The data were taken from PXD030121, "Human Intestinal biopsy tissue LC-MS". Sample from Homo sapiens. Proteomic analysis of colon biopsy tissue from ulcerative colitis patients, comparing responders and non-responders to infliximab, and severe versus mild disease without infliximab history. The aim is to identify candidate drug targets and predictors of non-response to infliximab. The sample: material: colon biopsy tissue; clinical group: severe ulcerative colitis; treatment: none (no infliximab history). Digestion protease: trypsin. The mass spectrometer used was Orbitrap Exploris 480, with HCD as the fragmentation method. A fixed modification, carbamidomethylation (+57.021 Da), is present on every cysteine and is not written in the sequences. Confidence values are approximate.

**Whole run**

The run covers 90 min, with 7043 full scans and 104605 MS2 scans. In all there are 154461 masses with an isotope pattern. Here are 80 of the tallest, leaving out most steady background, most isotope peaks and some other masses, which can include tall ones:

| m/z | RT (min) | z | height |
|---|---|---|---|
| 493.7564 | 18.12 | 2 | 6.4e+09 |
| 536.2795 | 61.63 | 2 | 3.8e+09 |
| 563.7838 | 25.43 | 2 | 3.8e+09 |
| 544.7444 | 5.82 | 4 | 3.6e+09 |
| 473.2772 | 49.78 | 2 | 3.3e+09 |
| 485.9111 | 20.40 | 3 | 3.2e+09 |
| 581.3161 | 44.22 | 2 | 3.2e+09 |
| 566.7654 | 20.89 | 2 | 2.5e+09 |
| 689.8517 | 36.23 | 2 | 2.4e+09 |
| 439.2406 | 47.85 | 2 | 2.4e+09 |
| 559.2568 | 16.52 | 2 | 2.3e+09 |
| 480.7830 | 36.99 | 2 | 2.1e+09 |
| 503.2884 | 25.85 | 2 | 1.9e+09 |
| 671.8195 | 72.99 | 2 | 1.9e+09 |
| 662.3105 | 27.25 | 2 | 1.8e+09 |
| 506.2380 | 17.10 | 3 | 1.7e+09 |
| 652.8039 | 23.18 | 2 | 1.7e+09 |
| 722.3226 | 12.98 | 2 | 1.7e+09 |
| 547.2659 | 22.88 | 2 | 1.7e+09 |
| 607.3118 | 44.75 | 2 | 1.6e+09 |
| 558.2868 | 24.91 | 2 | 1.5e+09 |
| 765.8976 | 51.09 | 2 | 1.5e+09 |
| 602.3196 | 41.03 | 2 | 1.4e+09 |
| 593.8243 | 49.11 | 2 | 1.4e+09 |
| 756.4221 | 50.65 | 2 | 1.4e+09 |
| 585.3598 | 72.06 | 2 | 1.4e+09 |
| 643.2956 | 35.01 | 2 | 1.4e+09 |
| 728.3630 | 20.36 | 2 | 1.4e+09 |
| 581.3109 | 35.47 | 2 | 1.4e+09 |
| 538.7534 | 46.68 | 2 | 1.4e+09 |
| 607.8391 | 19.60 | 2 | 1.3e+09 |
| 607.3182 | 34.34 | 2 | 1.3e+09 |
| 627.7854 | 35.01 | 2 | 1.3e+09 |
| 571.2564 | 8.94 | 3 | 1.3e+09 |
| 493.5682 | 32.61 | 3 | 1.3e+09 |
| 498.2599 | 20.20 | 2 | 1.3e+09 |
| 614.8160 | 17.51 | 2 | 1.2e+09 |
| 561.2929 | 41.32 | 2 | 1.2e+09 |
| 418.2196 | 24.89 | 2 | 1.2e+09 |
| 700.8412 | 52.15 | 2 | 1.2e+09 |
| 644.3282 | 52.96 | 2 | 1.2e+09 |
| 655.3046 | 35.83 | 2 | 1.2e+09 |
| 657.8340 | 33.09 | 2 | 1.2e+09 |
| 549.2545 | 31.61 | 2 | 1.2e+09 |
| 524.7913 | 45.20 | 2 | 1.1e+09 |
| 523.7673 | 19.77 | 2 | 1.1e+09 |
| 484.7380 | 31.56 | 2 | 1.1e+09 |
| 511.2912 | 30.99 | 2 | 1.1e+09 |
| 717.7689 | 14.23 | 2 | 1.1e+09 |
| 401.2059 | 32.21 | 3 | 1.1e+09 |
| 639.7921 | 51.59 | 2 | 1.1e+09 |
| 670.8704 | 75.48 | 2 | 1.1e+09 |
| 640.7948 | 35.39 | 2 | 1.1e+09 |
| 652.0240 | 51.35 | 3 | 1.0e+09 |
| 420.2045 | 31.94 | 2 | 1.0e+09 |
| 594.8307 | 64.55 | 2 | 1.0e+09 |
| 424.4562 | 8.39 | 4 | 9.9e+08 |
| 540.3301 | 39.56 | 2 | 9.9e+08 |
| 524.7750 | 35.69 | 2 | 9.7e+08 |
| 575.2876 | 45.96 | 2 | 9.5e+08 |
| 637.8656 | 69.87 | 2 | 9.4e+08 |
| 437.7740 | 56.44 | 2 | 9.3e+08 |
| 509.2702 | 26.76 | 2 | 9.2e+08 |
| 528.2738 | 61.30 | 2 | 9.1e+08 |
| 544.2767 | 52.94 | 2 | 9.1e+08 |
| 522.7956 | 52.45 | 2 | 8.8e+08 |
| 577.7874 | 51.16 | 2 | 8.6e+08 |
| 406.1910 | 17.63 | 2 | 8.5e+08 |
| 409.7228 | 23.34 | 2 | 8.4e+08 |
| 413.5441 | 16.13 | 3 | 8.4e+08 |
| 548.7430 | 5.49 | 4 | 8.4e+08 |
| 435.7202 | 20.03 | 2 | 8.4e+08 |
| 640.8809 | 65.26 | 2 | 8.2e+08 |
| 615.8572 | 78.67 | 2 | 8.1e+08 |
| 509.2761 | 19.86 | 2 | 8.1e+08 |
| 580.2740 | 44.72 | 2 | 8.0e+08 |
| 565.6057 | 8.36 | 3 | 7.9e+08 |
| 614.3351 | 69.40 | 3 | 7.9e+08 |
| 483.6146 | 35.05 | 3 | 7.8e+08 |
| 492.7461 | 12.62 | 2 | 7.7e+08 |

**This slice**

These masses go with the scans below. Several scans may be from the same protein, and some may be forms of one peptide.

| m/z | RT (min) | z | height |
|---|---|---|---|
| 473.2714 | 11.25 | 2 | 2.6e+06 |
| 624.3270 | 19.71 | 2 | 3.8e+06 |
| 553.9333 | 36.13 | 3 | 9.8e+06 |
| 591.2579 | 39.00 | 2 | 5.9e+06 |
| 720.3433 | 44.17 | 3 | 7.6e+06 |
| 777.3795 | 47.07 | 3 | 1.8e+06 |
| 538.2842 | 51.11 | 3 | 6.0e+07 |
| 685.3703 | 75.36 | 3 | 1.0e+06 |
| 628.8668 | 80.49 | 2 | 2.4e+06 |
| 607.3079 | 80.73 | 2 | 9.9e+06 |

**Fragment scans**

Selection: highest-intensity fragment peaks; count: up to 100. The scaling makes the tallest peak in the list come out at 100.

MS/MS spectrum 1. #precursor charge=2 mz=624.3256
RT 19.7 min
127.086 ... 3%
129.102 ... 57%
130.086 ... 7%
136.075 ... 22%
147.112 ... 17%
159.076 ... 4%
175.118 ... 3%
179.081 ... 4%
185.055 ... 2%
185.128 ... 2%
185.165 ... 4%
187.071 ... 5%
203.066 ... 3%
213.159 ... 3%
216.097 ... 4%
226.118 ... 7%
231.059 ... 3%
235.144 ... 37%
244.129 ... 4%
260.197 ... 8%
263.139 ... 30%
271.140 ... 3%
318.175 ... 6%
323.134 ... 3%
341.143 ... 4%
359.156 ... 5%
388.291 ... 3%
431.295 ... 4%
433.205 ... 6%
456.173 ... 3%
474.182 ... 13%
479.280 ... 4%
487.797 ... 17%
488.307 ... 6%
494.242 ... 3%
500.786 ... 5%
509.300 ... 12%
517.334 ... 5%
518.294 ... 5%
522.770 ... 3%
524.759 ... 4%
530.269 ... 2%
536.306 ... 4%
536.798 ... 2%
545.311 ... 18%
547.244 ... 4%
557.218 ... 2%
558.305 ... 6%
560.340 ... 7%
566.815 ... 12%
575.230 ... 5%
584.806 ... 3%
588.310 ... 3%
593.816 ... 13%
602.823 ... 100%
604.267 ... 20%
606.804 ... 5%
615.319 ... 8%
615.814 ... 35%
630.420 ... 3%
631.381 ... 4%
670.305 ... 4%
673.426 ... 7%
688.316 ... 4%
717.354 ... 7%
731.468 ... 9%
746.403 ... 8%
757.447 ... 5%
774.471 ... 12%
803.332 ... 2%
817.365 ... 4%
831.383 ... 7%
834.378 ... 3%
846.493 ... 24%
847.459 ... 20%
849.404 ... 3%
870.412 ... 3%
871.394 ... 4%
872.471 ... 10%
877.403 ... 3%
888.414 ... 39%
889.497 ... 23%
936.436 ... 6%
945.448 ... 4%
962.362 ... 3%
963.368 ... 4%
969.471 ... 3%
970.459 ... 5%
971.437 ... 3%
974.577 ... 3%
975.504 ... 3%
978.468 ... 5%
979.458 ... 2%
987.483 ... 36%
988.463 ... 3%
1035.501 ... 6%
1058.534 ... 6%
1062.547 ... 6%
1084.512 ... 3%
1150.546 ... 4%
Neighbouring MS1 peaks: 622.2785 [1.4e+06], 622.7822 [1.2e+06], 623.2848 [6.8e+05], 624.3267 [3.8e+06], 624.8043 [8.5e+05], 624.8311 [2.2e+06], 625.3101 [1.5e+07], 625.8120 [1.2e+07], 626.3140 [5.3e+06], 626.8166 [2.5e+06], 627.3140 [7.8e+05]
Suggested sequence: DDKDTIEK(carb)LK
Certainty: very likely, 90%
Also possible: none close
Source protein: Ras-related C3 botulinum toxin substrate 2 (RAC2, P15153) (or a close relative)
Fragment ions:
y1-H2O: 129.102
precursor-NH3^2+: 615.814
y7: 889.497
y1: 147.112
b4: 474.182
y6: 774.471
y9^2+: 566.815
y8^2+: 509.300
y7-NH3: 872.471
y2: 260.197
precursor-H2O^2+: 615.319
y1-NH3: 130.086
y5: 673.426
y4: 560.340
y9-NH3^2+: 558.305
y6-NH3: 757.447
b5: 575.230
y8-NH3^2+: 500.786
b3: 359.156
b7: 817.365
b6: 688.316
y3: 431.295
b3-H2O: 341.143
b6-H2O: 670.305
b4-H2O: 456.173
b8-NH3: 971.437
b8: 988.463
b2: 231.059
b9-NH3: 1084.512
a2: 203.066
b5-H2O: 557.218

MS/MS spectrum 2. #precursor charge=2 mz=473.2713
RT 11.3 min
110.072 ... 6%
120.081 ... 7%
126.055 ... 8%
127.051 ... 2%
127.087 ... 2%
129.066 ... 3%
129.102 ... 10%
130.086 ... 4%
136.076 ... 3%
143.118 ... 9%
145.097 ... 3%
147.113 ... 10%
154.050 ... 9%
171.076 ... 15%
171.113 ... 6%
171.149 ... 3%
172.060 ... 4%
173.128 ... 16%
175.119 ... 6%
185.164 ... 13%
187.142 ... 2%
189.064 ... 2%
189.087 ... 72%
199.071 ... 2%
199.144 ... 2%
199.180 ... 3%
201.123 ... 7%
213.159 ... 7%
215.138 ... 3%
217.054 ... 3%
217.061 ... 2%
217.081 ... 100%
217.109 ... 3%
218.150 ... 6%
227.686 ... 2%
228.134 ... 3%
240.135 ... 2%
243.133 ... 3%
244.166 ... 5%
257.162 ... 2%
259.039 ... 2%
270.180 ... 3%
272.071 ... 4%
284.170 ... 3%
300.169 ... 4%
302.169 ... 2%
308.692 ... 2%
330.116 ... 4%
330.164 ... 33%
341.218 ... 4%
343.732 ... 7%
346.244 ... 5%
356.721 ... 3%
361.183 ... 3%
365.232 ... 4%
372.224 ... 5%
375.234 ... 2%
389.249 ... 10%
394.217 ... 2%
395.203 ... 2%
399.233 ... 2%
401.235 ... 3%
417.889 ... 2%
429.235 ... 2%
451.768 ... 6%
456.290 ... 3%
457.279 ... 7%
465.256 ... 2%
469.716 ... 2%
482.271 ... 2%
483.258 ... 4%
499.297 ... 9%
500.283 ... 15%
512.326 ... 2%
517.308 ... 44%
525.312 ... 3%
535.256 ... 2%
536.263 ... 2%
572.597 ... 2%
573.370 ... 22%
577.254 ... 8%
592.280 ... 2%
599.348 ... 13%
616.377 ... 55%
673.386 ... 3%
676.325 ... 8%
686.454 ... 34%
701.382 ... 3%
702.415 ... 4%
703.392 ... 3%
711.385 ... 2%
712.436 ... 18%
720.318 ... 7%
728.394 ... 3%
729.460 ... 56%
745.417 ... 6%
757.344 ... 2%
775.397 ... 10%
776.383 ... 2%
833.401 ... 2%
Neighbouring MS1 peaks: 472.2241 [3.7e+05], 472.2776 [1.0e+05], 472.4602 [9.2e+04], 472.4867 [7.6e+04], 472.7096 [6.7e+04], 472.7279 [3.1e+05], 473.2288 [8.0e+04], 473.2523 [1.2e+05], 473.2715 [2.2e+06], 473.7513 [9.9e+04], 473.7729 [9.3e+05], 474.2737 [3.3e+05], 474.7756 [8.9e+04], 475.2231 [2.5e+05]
Suggested sequence: SELVQK(carb)AK
Certainty: very likely, 90%
Also possible: none close
Source protein: 14-3-3 protein beta/alpha (YWHAB, P31946)
Fragment ions:
b2: 217.081
a2: 189.087
y6: 729.460
y5: 616.377
y4: 517.308
b3: 330.164
y6-NH3: 712.436
y4-NH3: 500.283
y5-NH3: 599.348
int(LV-CO): 185.164
y1: 147.113
y3: 389.249
y1-H2O: 129.102
y4-H2O: 499.297
int(LV): 213.159
y2-NH3: 201.123
y2: 218.150
y3-NH3: 372.224
y1-NH3: 130.086
y6^2+: 365.232
int(QK(carb)): 300.169
int(LVQ): 341.218
int(EL-CO): 215.138
int(VQ): 228.134
b6: 728.394
y6-NH3^2+: 356.721
int(EL): 243.133
b4: 429.235
y5^2+: 308.692
int(VQK(carb)): 399.233
b2-H2O: 199.071
a3: 302.169

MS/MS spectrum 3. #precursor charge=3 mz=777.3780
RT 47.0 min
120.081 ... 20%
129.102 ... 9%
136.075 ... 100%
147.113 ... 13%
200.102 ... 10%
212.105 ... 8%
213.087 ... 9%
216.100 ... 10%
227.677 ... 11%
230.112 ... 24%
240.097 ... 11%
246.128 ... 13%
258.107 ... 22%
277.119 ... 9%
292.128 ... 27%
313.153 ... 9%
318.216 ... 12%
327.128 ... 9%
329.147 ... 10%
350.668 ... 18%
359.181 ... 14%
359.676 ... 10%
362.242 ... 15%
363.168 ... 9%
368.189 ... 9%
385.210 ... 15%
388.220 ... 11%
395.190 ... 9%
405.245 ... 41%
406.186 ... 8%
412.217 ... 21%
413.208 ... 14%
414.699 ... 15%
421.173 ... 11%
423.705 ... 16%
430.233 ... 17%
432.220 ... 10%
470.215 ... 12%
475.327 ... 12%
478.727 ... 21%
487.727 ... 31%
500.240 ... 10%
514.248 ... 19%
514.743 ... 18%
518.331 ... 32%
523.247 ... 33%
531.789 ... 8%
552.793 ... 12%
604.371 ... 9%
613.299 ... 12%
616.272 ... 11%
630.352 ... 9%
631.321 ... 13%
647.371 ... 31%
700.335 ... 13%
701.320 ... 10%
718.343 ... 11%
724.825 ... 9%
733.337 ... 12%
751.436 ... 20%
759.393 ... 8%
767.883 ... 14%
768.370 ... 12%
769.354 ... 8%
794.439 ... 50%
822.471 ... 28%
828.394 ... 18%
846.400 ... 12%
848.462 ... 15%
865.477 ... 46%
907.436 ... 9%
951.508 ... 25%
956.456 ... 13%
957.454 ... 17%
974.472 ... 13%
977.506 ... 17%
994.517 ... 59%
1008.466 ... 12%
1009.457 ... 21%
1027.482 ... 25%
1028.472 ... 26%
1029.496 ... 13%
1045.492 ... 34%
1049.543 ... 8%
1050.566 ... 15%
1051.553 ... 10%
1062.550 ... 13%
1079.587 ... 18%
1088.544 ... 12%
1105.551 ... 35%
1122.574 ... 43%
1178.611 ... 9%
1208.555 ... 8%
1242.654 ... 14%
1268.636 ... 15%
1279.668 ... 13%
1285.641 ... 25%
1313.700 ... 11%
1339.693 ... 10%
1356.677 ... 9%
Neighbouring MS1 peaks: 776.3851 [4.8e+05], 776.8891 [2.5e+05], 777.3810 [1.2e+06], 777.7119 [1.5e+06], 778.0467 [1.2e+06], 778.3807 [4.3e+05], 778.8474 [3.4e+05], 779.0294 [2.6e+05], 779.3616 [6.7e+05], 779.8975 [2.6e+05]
Suggested sequence: QTTVSNSQQAYQEAFEISK(carb)K
Certainty: very likely, 90%
Also possible: none close
Source protein: 14-3-3 protein beta/alpha (YWHAB, P31946)
Fragment ions:
imm(Y): 136.075
y8: 994.517
y6: 794.439
y7: 865.477
y9: 1122.574
y3: 405.245
y9-NH3: 1105.551
b10: 1045.492
y4: 518.331
y5: 647.371
int(YQ): 292.128
b10-NH3: 1028.472
b10-H2O: 1027.482
y10: 1285.641
b2: 230.112
int(QE): 258.107
b4-H2O: 412.217
imm(F): 120.081
b8-H2O: 828.394
b4: 430.233
y8-NH3: 977.506
y7-NH3: 848.462
y10-NH3: 1268.636
b4-NH3: 413.208
y1: 147.113
b9-H2O: 956.456
b7-H2O: 700.335
y2: 318.216
y9-H2O^2+: 552.793
b8: 846.400
b6-H2O: 613.299
b7: 718.343
int(QE-H2O): 240.097
int(YQE): 421.173
y3-NH3: 388.220
int(SQ): 216.100
int(QEA): 329.147
b7-NH3: 701.320
b5-NH3: 500.240
int(QA): 200.102
y11: 1356.677
b3-H2O: 313.153
y5-NH3: 630.352
y15^2+: 907.436
y1-H2O: 129.102
b2-NH3: 213.087
int(FE): 277.119
int(QAY): 363.168
b2-H2O: 212.105
b11: 1208.555

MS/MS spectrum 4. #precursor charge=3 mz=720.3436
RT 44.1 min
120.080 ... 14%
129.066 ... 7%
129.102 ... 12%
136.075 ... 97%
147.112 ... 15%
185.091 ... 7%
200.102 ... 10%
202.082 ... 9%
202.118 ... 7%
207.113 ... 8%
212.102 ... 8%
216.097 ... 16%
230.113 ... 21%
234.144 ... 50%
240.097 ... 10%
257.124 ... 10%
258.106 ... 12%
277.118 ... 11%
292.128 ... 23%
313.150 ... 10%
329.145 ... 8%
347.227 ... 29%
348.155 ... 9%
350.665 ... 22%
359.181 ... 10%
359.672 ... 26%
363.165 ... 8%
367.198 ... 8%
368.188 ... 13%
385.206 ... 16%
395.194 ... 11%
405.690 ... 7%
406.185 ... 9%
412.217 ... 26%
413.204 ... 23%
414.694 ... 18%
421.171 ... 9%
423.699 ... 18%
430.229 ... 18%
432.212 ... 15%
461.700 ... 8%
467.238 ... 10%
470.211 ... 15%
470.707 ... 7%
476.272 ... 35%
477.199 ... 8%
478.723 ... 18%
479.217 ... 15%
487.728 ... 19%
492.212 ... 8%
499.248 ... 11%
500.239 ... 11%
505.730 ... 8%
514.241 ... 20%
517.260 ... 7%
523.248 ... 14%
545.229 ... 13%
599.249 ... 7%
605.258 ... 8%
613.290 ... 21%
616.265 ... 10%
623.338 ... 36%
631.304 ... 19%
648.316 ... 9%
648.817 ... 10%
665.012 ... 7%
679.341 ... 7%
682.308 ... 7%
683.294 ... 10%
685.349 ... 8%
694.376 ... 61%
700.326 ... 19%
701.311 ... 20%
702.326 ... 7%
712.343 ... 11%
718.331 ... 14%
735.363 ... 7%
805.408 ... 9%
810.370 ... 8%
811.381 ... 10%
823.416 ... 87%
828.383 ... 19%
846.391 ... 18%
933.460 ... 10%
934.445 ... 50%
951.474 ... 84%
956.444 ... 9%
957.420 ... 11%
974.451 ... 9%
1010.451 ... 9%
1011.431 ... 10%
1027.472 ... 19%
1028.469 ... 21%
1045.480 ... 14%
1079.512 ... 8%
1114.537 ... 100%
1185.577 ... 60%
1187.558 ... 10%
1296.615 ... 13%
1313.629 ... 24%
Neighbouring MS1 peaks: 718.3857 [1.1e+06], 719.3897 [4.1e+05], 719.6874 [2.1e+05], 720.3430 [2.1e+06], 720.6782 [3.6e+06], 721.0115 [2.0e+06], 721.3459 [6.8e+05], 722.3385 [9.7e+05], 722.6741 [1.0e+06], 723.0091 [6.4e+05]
Against scan 3, the neutral mass is about 171.10 Da lighter. Shared peaks include scan 3's b2, b4, b7, b8, b10 and y1. Shifted by that mass: scan 3's y3 to 234.144 (y2 here), y4 to 347.227 (y3 here), y5 to 476.272 (y4 here), y6 to 623.338 (y5 here), y7 to 694.376 (y6 here).
Suggested sequence: QTTVSNSQQAYQEAFEISK
Certainty: near certain, 99%
Also possible: none close
Source protein: 14-3-3 protein beta/alpha (YWHAB, P31946)
Fragment ions:
y9: 1114.537
imm(Y): 136.075
y7: 823.416
y8: 951.474
y6: 694.376
y10: 1185.577
y8-NH3: 934.445
y2: 234.144
y5: 623.338
y4: 476.272
y3: 347.227
y11: 1313.629
b4-NH3: 413.204
int(YQ): 292.128
b2: 230.113
b10-NH3: 1028.469
b6-H2O: 613.290
b7-NH3: 701.311
b7-H2O: 700.326
b6: 631.304
b10-H2O: 1027.472
b8-H2O: 828.383
b4: 430.229
b8: 846.391
int(SQ): 216.097
y1: 147.112
imm(F): 120.080
b7: 718.331
b10: 1045.480
y11-NH3: 1296.615
int(QE): 258.106
y1-H2O: 129.102
int(FE): 277.118
y12-H2O^2+: 712.343
b5-NH3: 500.239
b5-H2O: 499.248
b9-NH3: 957.420
y8-H2O^2+: 467.238
y8-H2O: 933.460
int(QE-H2O): 240.097
y11-H2O^2+ 13C: 648.817
int(QQ): 257.124
int(QA): 200.102
b3-H2O: 313.150
y11-H2O^2+: 648.316
int(EAF): 348.155
b9-H2O: 956.444
int(YQE): 421.171
y7-H2O: 805.408
int(SN): 202.082
b9: 974.451
b2-H2O: 212.102
int(EAFE): 477.199
int(QEA): 329.145
int(QAY): 363.165
a2: 202.118
b5: 517.260

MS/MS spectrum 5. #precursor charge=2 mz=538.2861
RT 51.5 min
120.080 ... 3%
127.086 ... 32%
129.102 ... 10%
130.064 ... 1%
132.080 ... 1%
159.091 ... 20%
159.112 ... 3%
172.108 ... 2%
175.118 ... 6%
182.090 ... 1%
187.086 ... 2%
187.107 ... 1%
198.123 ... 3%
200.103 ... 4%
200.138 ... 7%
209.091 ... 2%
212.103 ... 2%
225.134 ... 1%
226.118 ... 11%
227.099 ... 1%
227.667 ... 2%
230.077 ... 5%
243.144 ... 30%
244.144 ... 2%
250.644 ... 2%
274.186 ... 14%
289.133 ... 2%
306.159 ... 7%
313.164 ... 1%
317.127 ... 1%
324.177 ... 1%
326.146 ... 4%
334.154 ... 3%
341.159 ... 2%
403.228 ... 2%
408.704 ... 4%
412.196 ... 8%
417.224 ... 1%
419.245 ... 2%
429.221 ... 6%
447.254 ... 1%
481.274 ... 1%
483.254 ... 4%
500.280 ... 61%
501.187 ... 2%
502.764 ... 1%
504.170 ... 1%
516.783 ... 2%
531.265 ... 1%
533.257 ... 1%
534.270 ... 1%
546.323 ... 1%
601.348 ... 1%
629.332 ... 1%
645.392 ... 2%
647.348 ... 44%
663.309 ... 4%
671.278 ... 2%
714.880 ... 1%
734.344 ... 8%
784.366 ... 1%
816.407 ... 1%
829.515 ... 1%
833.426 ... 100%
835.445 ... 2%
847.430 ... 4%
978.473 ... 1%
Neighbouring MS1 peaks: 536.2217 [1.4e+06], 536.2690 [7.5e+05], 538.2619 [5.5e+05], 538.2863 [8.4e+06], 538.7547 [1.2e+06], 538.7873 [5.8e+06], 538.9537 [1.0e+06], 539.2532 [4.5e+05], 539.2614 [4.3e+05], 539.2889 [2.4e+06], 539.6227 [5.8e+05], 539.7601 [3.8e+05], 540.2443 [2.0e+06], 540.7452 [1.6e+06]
Suggested sequence: AK(carb)WFPEVR
Certainty: very likely, 85%
Also possible: another sequence or form - long shot, 15%
Source protein: Ras-related C3 botulinum toxin substrate 2 (RAC2, P15153)
Fragment ions:
y6: 833.426
y4: 500.280
y5: 647.348
b2: 243.144
imm(W): 159.091
y2: 274.186
b2-NH3: 226.118
b3-NH3: 412.196
int(WF-CO): 306.159
b3: 429.221
y1: 175.118
y6-NH3^2+: 408.704
y4-NH3: 483.254
imm(F): 120.080
int(WF): 334.154
int(PE-H2O): 209.091
y3: 403.228
y4^2+: 250.644
b6-H2O: 784.366
b2-H2O: 225.134
int(PE): 227.099
y7^2+: 502.764
y6-NH3: 816.407
y5^2+: 324.177
y5-H2O: 629.332

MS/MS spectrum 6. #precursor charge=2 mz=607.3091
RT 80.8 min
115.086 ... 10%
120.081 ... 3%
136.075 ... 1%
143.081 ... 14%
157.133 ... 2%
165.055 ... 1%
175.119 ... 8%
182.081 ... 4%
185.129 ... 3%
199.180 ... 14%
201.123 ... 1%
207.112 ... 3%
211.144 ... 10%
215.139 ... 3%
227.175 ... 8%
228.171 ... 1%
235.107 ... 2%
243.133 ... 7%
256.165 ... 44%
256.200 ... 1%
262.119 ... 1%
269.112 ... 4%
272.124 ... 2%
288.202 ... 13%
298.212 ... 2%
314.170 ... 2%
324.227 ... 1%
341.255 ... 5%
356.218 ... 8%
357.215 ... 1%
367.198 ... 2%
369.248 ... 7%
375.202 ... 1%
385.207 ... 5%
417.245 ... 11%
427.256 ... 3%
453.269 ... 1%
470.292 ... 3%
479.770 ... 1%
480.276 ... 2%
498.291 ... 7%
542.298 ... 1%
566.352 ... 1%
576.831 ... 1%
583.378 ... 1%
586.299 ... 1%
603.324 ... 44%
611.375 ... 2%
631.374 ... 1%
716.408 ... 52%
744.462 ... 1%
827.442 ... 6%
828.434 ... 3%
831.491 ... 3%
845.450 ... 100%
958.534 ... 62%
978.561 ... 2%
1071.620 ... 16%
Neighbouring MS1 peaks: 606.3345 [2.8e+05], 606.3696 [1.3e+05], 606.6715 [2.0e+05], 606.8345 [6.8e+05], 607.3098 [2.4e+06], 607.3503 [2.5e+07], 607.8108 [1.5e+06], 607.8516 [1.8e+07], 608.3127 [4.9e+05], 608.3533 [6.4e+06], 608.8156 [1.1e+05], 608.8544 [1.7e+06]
Suggested sequence: unassigned
Several fragments fit a peptide of similar m/z: AALLELWELR/2 at m/z 607.35, with b2 143.081, y1 175.119, b3 256.165, y2 288.202, b4 369.248, y3 417.245, b5 498.291, y4 603.324, b6 611.375, y5 716.408, y6 845.450, y7 958.534, y8 1071.620

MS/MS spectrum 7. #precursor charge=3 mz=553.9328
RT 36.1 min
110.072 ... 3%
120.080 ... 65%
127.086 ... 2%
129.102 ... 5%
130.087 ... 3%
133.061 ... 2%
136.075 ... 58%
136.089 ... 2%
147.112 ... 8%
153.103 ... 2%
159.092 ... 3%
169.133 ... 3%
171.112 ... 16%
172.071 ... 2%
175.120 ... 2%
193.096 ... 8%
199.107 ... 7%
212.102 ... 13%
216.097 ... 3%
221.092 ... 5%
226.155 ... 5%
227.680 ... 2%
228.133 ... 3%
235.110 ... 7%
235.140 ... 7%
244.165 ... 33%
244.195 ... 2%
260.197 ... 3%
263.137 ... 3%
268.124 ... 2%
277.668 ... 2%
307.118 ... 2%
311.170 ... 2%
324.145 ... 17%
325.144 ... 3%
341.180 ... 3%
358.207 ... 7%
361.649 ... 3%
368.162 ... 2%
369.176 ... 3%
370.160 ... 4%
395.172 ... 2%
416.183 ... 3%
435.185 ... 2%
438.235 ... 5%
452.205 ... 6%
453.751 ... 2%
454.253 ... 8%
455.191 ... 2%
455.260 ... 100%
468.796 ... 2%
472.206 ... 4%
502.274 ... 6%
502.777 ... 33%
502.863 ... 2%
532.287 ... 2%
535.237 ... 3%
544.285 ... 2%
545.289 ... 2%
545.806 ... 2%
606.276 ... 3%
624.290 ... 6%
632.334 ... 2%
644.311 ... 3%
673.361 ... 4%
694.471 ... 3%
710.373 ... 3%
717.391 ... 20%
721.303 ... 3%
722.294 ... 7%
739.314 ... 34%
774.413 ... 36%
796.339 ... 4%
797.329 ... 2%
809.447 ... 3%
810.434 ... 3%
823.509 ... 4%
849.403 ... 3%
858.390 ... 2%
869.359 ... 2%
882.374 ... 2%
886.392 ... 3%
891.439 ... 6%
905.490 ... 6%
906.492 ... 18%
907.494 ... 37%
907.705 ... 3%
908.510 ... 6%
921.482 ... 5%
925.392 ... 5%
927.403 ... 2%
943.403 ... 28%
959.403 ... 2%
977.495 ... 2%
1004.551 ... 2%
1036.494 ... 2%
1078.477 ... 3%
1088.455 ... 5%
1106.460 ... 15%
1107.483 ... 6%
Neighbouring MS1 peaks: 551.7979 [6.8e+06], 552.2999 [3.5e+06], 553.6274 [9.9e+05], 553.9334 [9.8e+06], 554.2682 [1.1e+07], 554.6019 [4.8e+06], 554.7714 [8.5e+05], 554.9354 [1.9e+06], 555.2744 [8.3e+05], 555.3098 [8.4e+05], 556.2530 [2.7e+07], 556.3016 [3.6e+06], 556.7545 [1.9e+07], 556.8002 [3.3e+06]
Suggested sequence: WHQTADFGYVPNPK
Certainty: near certain, 99%
Also possible: none close
Source protein: Sialate O-acetylesterase (SIAE, Q9HAT2)
Fragment ions:
y4: 455.260
imm(F): 120.080
imm(Y): 136.075
y7: 774.413
b6: 739.314
y2: 244.165
b8: 943.403
y6: 717.391
b2: 324.145
b9: 1106.460
int(PN): 212.102
y1: 147.112
int(GY-CO): 193.096
y3: 358.207
b6-NH3: 722.294
b3: 452.205
b5: 624.290
y4-NH3: 438.235
y1-H2O: 129.102
b8-H2O: 925.392
y2-H2O: 226.155
int(GY): 221.092
y8: 921.482
b9-H2O: 1088.455
b6^2+: 370.160
b8^2+: 472.206
b6-H2O: 721.303
b4-H2O: 535.237
imm(W): 159.092
b5-H2O: 606.276
int(YV): 263.137
y1-NH3: 130.087
a9: 1078.477
y4^2+: 228.133
imm(H): 110.072
y3-NH3: 341.180
b6-NH3^2+: 361.649
int(VPN): 311.170
y5^2+: 277.668
b4-H2O^2+: 268.124
int(TADF): 435.185
int(FGY): 368.162
b7-NH3: 869.359

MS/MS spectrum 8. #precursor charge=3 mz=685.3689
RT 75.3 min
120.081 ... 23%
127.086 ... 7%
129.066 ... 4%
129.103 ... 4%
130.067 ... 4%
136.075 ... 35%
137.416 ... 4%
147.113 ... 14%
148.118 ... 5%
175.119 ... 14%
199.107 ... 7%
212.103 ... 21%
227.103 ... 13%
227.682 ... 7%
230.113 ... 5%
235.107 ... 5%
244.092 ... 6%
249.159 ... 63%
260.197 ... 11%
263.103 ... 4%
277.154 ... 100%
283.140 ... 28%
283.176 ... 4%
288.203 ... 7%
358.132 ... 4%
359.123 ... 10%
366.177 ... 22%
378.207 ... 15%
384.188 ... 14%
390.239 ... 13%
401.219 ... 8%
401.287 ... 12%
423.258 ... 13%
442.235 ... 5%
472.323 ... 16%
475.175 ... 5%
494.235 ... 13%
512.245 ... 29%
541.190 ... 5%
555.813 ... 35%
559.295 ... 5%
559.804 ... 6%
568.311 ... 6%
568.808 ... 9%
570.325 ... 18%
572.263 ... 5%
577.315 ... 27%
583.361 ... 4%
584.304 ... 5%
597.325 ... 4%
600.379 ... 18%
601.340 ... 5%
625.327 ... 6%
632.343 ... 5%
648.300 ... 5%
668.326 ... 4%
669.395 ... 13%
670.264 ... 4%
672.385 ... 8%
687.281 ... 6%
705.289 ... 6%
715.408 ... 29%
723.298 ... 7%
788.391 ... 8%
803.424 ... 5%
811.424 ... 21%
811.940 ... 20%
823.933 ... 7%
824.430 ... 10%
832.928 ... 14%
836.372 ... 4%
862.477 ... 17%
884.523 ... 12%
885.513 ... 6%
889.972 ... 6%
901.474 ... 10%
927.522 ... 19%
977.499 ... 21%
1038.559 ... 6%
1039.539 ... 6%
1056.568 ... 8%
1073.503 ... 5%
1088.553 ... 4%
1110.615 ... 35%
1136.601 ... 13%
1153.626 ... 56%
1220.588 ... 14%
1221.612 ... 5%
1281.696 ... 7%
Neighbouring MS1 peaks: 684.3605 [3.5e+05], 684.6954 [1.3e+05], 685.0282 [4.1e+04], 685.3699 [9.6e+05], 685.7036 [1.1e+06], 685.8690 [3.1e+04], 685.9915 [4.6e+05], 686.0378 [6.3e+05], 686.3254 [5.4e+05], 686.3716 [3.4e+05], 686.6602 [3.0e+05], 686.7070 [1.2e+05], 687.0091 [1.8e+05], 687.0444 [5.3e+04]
Suggested sequence: YLIPNATQPESK(carb)VFYLK
Certainty: very likely, 90%
Also possible: none close
Source protein: 14-3-3 protein beta/alpha (YWHAB, P31946)
Fragment ions:
b2: 277.154
a2: 249.159
y9: 1153.626
imm(Y): 136.075
int(PNATQ): 512.245
int(PNA): 283.140
y9^2+: 577.315
imm(F): 120.081
int(PN): 212.103
y7: 927.522
y4: 570.325
y1: 147.113
int(PNAT): 384.188
y14^2+: 832.928
int(PE): 227.103
b3: 390.239
y9-NH3: 1136.601
y5: 669.395
y3: 423.258
y2: 260.197
b8: 901.474
y14-NH3^2+: 824.430
y9-NH3^2+: 568.808
y8: 1056.568
y14-H2O^2+: 823.933
int(PE-CO): 199.107
y10: 1281.696
y8-H2O: 1038.559
y9-H2O^2+: 568.311
y8-NH3: 1039.539
int(TQ): 230.113
b5: 601.340
y10-H2O^2+: 632.343
b5-NH3: 584.304
y1-H2O: 129.103

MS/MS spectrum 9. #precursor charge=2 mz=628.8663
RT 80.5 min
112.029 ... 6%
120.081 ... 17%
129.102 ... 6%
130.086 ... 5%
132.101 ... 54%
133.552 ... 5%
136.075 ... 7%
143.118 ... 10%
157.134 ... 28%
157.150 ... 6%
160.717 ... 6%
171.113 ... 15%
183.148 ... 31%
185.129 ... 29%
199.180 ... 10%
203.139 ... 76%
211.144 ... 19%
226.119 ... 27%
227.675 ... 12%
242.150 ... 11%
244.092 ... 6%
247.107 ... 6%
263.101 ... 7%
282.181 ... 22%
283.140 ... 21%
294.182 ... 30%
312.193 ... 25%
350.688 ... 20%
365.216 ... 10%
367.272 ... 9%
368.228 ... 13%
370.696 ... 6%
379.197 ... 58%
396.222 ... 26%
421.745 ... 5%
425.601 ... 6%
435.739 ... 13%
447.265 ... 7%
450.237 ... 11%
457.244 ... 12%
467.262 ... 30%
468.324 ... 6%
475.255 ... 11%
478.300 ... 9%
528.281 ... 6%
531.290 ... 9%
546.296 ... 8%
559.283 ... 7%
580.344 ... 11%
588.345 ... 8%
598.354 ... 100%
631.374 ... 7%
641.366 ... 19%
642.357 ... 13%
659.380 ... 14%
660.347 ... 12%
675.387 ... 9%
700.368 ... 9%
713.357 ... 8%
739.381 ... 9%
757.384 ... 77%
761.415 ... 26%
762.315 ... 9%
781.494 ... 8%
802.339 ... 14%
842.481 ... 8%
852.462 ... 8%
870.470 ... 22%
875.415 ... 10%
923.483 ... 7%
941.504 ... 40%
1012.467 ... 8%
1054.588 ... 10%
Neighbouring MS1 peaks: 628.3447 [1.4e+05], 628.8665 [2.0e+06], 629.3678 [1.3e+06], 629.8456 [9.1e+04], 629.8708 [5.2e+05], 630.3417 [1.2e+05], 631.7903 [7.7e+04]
Suggested sequence: LAPITYPQGLAL
Certainty: near certain, 99%
Also possible: none close
Source protein: Ras-related C3 botulinum toxin substrate 2 (RAC2, P15153)
Fragment ions:
y6: 598.354
y2: 203.139
y1: 132.101
b9: 941.504
int(PQGLA): 467.262
int(PIT-H2O): 294.182
b2: 185.129
a2: 157.134
y7: 761.415
int(PQGL): 396.222
int(PIT): 312.193
b3: 282.181
int(PQG): 283.140
b6-H2O: 641.366
b6: 659.380
int(GLA): 242.150
int(PITY): 475.255
b10: 1054.588
b5-H2O: 478.300
int(PITYPQ): 700.368
b9-H2O: 923.483
imm(Y): 136.075

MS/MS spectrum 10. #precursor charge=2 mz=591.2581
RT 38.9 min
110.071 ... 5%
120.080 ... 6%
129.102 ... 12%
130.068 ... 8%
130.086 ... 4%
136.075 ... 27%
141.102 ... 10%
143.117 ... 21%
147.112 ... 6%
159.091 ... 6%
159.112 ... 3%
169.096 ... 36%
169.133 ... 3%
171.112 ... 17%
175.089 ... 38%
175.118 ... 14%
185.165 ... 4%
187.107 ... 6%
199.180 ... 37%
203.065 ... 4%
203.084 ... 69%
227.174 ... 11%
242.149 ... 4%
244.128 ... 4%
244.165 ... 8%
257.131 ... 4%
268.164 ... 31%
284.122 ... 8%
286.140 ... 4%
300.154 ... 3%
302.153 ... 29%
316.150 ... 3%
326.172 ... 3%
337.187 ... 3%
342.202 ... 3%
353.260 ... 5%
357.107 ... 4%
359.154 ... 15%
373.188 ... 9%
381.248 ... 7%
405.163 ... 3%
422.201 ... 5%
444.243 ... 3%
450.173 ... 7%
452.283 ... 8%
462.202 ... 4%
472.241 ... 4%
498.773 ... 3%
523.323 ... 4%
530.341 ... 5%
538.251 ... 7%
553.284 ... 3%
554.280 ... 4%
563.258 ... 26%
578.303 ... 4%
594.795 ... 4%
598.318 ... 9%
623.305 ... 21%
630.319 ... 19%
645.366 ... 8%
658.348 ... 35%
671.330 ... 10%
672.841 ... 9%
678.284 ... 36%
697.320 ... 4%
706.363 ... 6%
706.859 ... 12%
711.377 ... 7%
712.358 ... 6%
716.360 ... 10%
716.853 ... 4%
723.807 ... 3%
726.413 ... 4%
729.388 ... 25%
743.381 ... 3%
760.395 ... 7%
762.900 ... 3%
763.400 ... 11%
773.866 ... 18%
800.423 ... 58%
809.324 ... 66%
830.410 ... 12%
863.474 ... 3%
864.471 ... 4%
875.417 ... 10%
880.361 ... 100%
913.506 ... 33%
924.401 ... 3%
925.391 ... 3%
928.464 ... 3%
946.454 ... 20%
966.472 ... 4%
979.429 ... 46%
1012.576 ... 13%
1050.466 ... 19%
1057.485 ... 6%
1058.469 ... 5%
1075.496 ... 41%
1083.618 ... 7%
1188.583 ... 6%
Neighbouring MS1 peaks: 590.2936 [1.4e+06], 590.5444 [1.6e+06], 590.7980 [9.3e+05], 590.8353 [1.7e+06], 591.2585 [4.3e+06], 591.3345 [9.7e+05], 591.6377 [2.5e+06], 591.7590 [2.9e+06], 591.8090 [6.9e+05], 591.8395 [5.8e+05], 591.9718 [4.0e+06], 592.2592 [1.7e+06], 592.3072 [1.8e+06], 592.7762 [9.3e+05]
Suggested sequence: MAVAMDLCDR
Certainty: near certain, 99%
Also possible: none close
Source protein: Sialate O-acetylesterase (SIAE, Q9HAT2)
Fragment ions:
y7: 880.361
b2: 203.084
y6: 809.324
y8: 979.429
a2: 175.089
y5: 678.284
b3: 302.153
y4: 563.258
y9: 1050.466
y1: 175.118
b4: 373.188
y3: 450.173
int(AVA): 242.149
y6^2+: 405.163

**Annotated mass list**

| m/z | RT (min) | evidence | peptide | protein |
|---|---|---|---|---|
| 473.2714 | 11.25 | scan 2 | SELVQK(carb)AK | YWHAB |
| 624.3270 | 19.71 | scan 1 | DDKDTIEK(carb)LK | RAC2 (or a close relative) |
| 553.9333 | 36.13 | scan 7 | WHQTADFGYVPNPK | SIAE |
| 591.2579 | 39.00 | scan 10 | MAVAMDLCDR | SIAE |
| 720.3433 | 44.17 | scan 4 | QTTVSNSQQAYQEAFEISK | YWHAB |
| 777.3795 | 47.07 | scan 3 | QTTVSNSQQAYQEAFEISK(carb)K | YWHAB |
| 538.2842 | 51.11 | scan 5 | AK(carb)WFPEVR | RAC2 |
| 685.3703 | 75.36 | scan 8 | YLIPNATQPESK(carb)VFYLK | YWHAB |
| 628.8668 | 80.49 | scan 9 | LAPITYPQGLAL | RAC2 |
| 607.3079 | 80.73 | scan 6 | unlabelled | - |

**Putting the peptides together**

- Scans 1, 5 and 9: 3 peptides of Ras-related C3 botulinum toxin substrate 2 (RAC2, P15153). These scans cover residues 95-102, 121-130 and 134-145 of its 192 residues. 1 of the peptides could also come from a close relative.
- Scans 2, 3, 4 and 8: 4 peptides of 14-3-3 protein beta/alpha (YWHAB, P31946). These scans cover residues 6-13, 106-122 and 141-160 of its 246 residues.
- Scans 7 and 10: 2 peptides of Sialate O-acetylesterase (SIAE, Q9HAT2). These scans cover residues 341-354 and 360-369 of its 523 residues.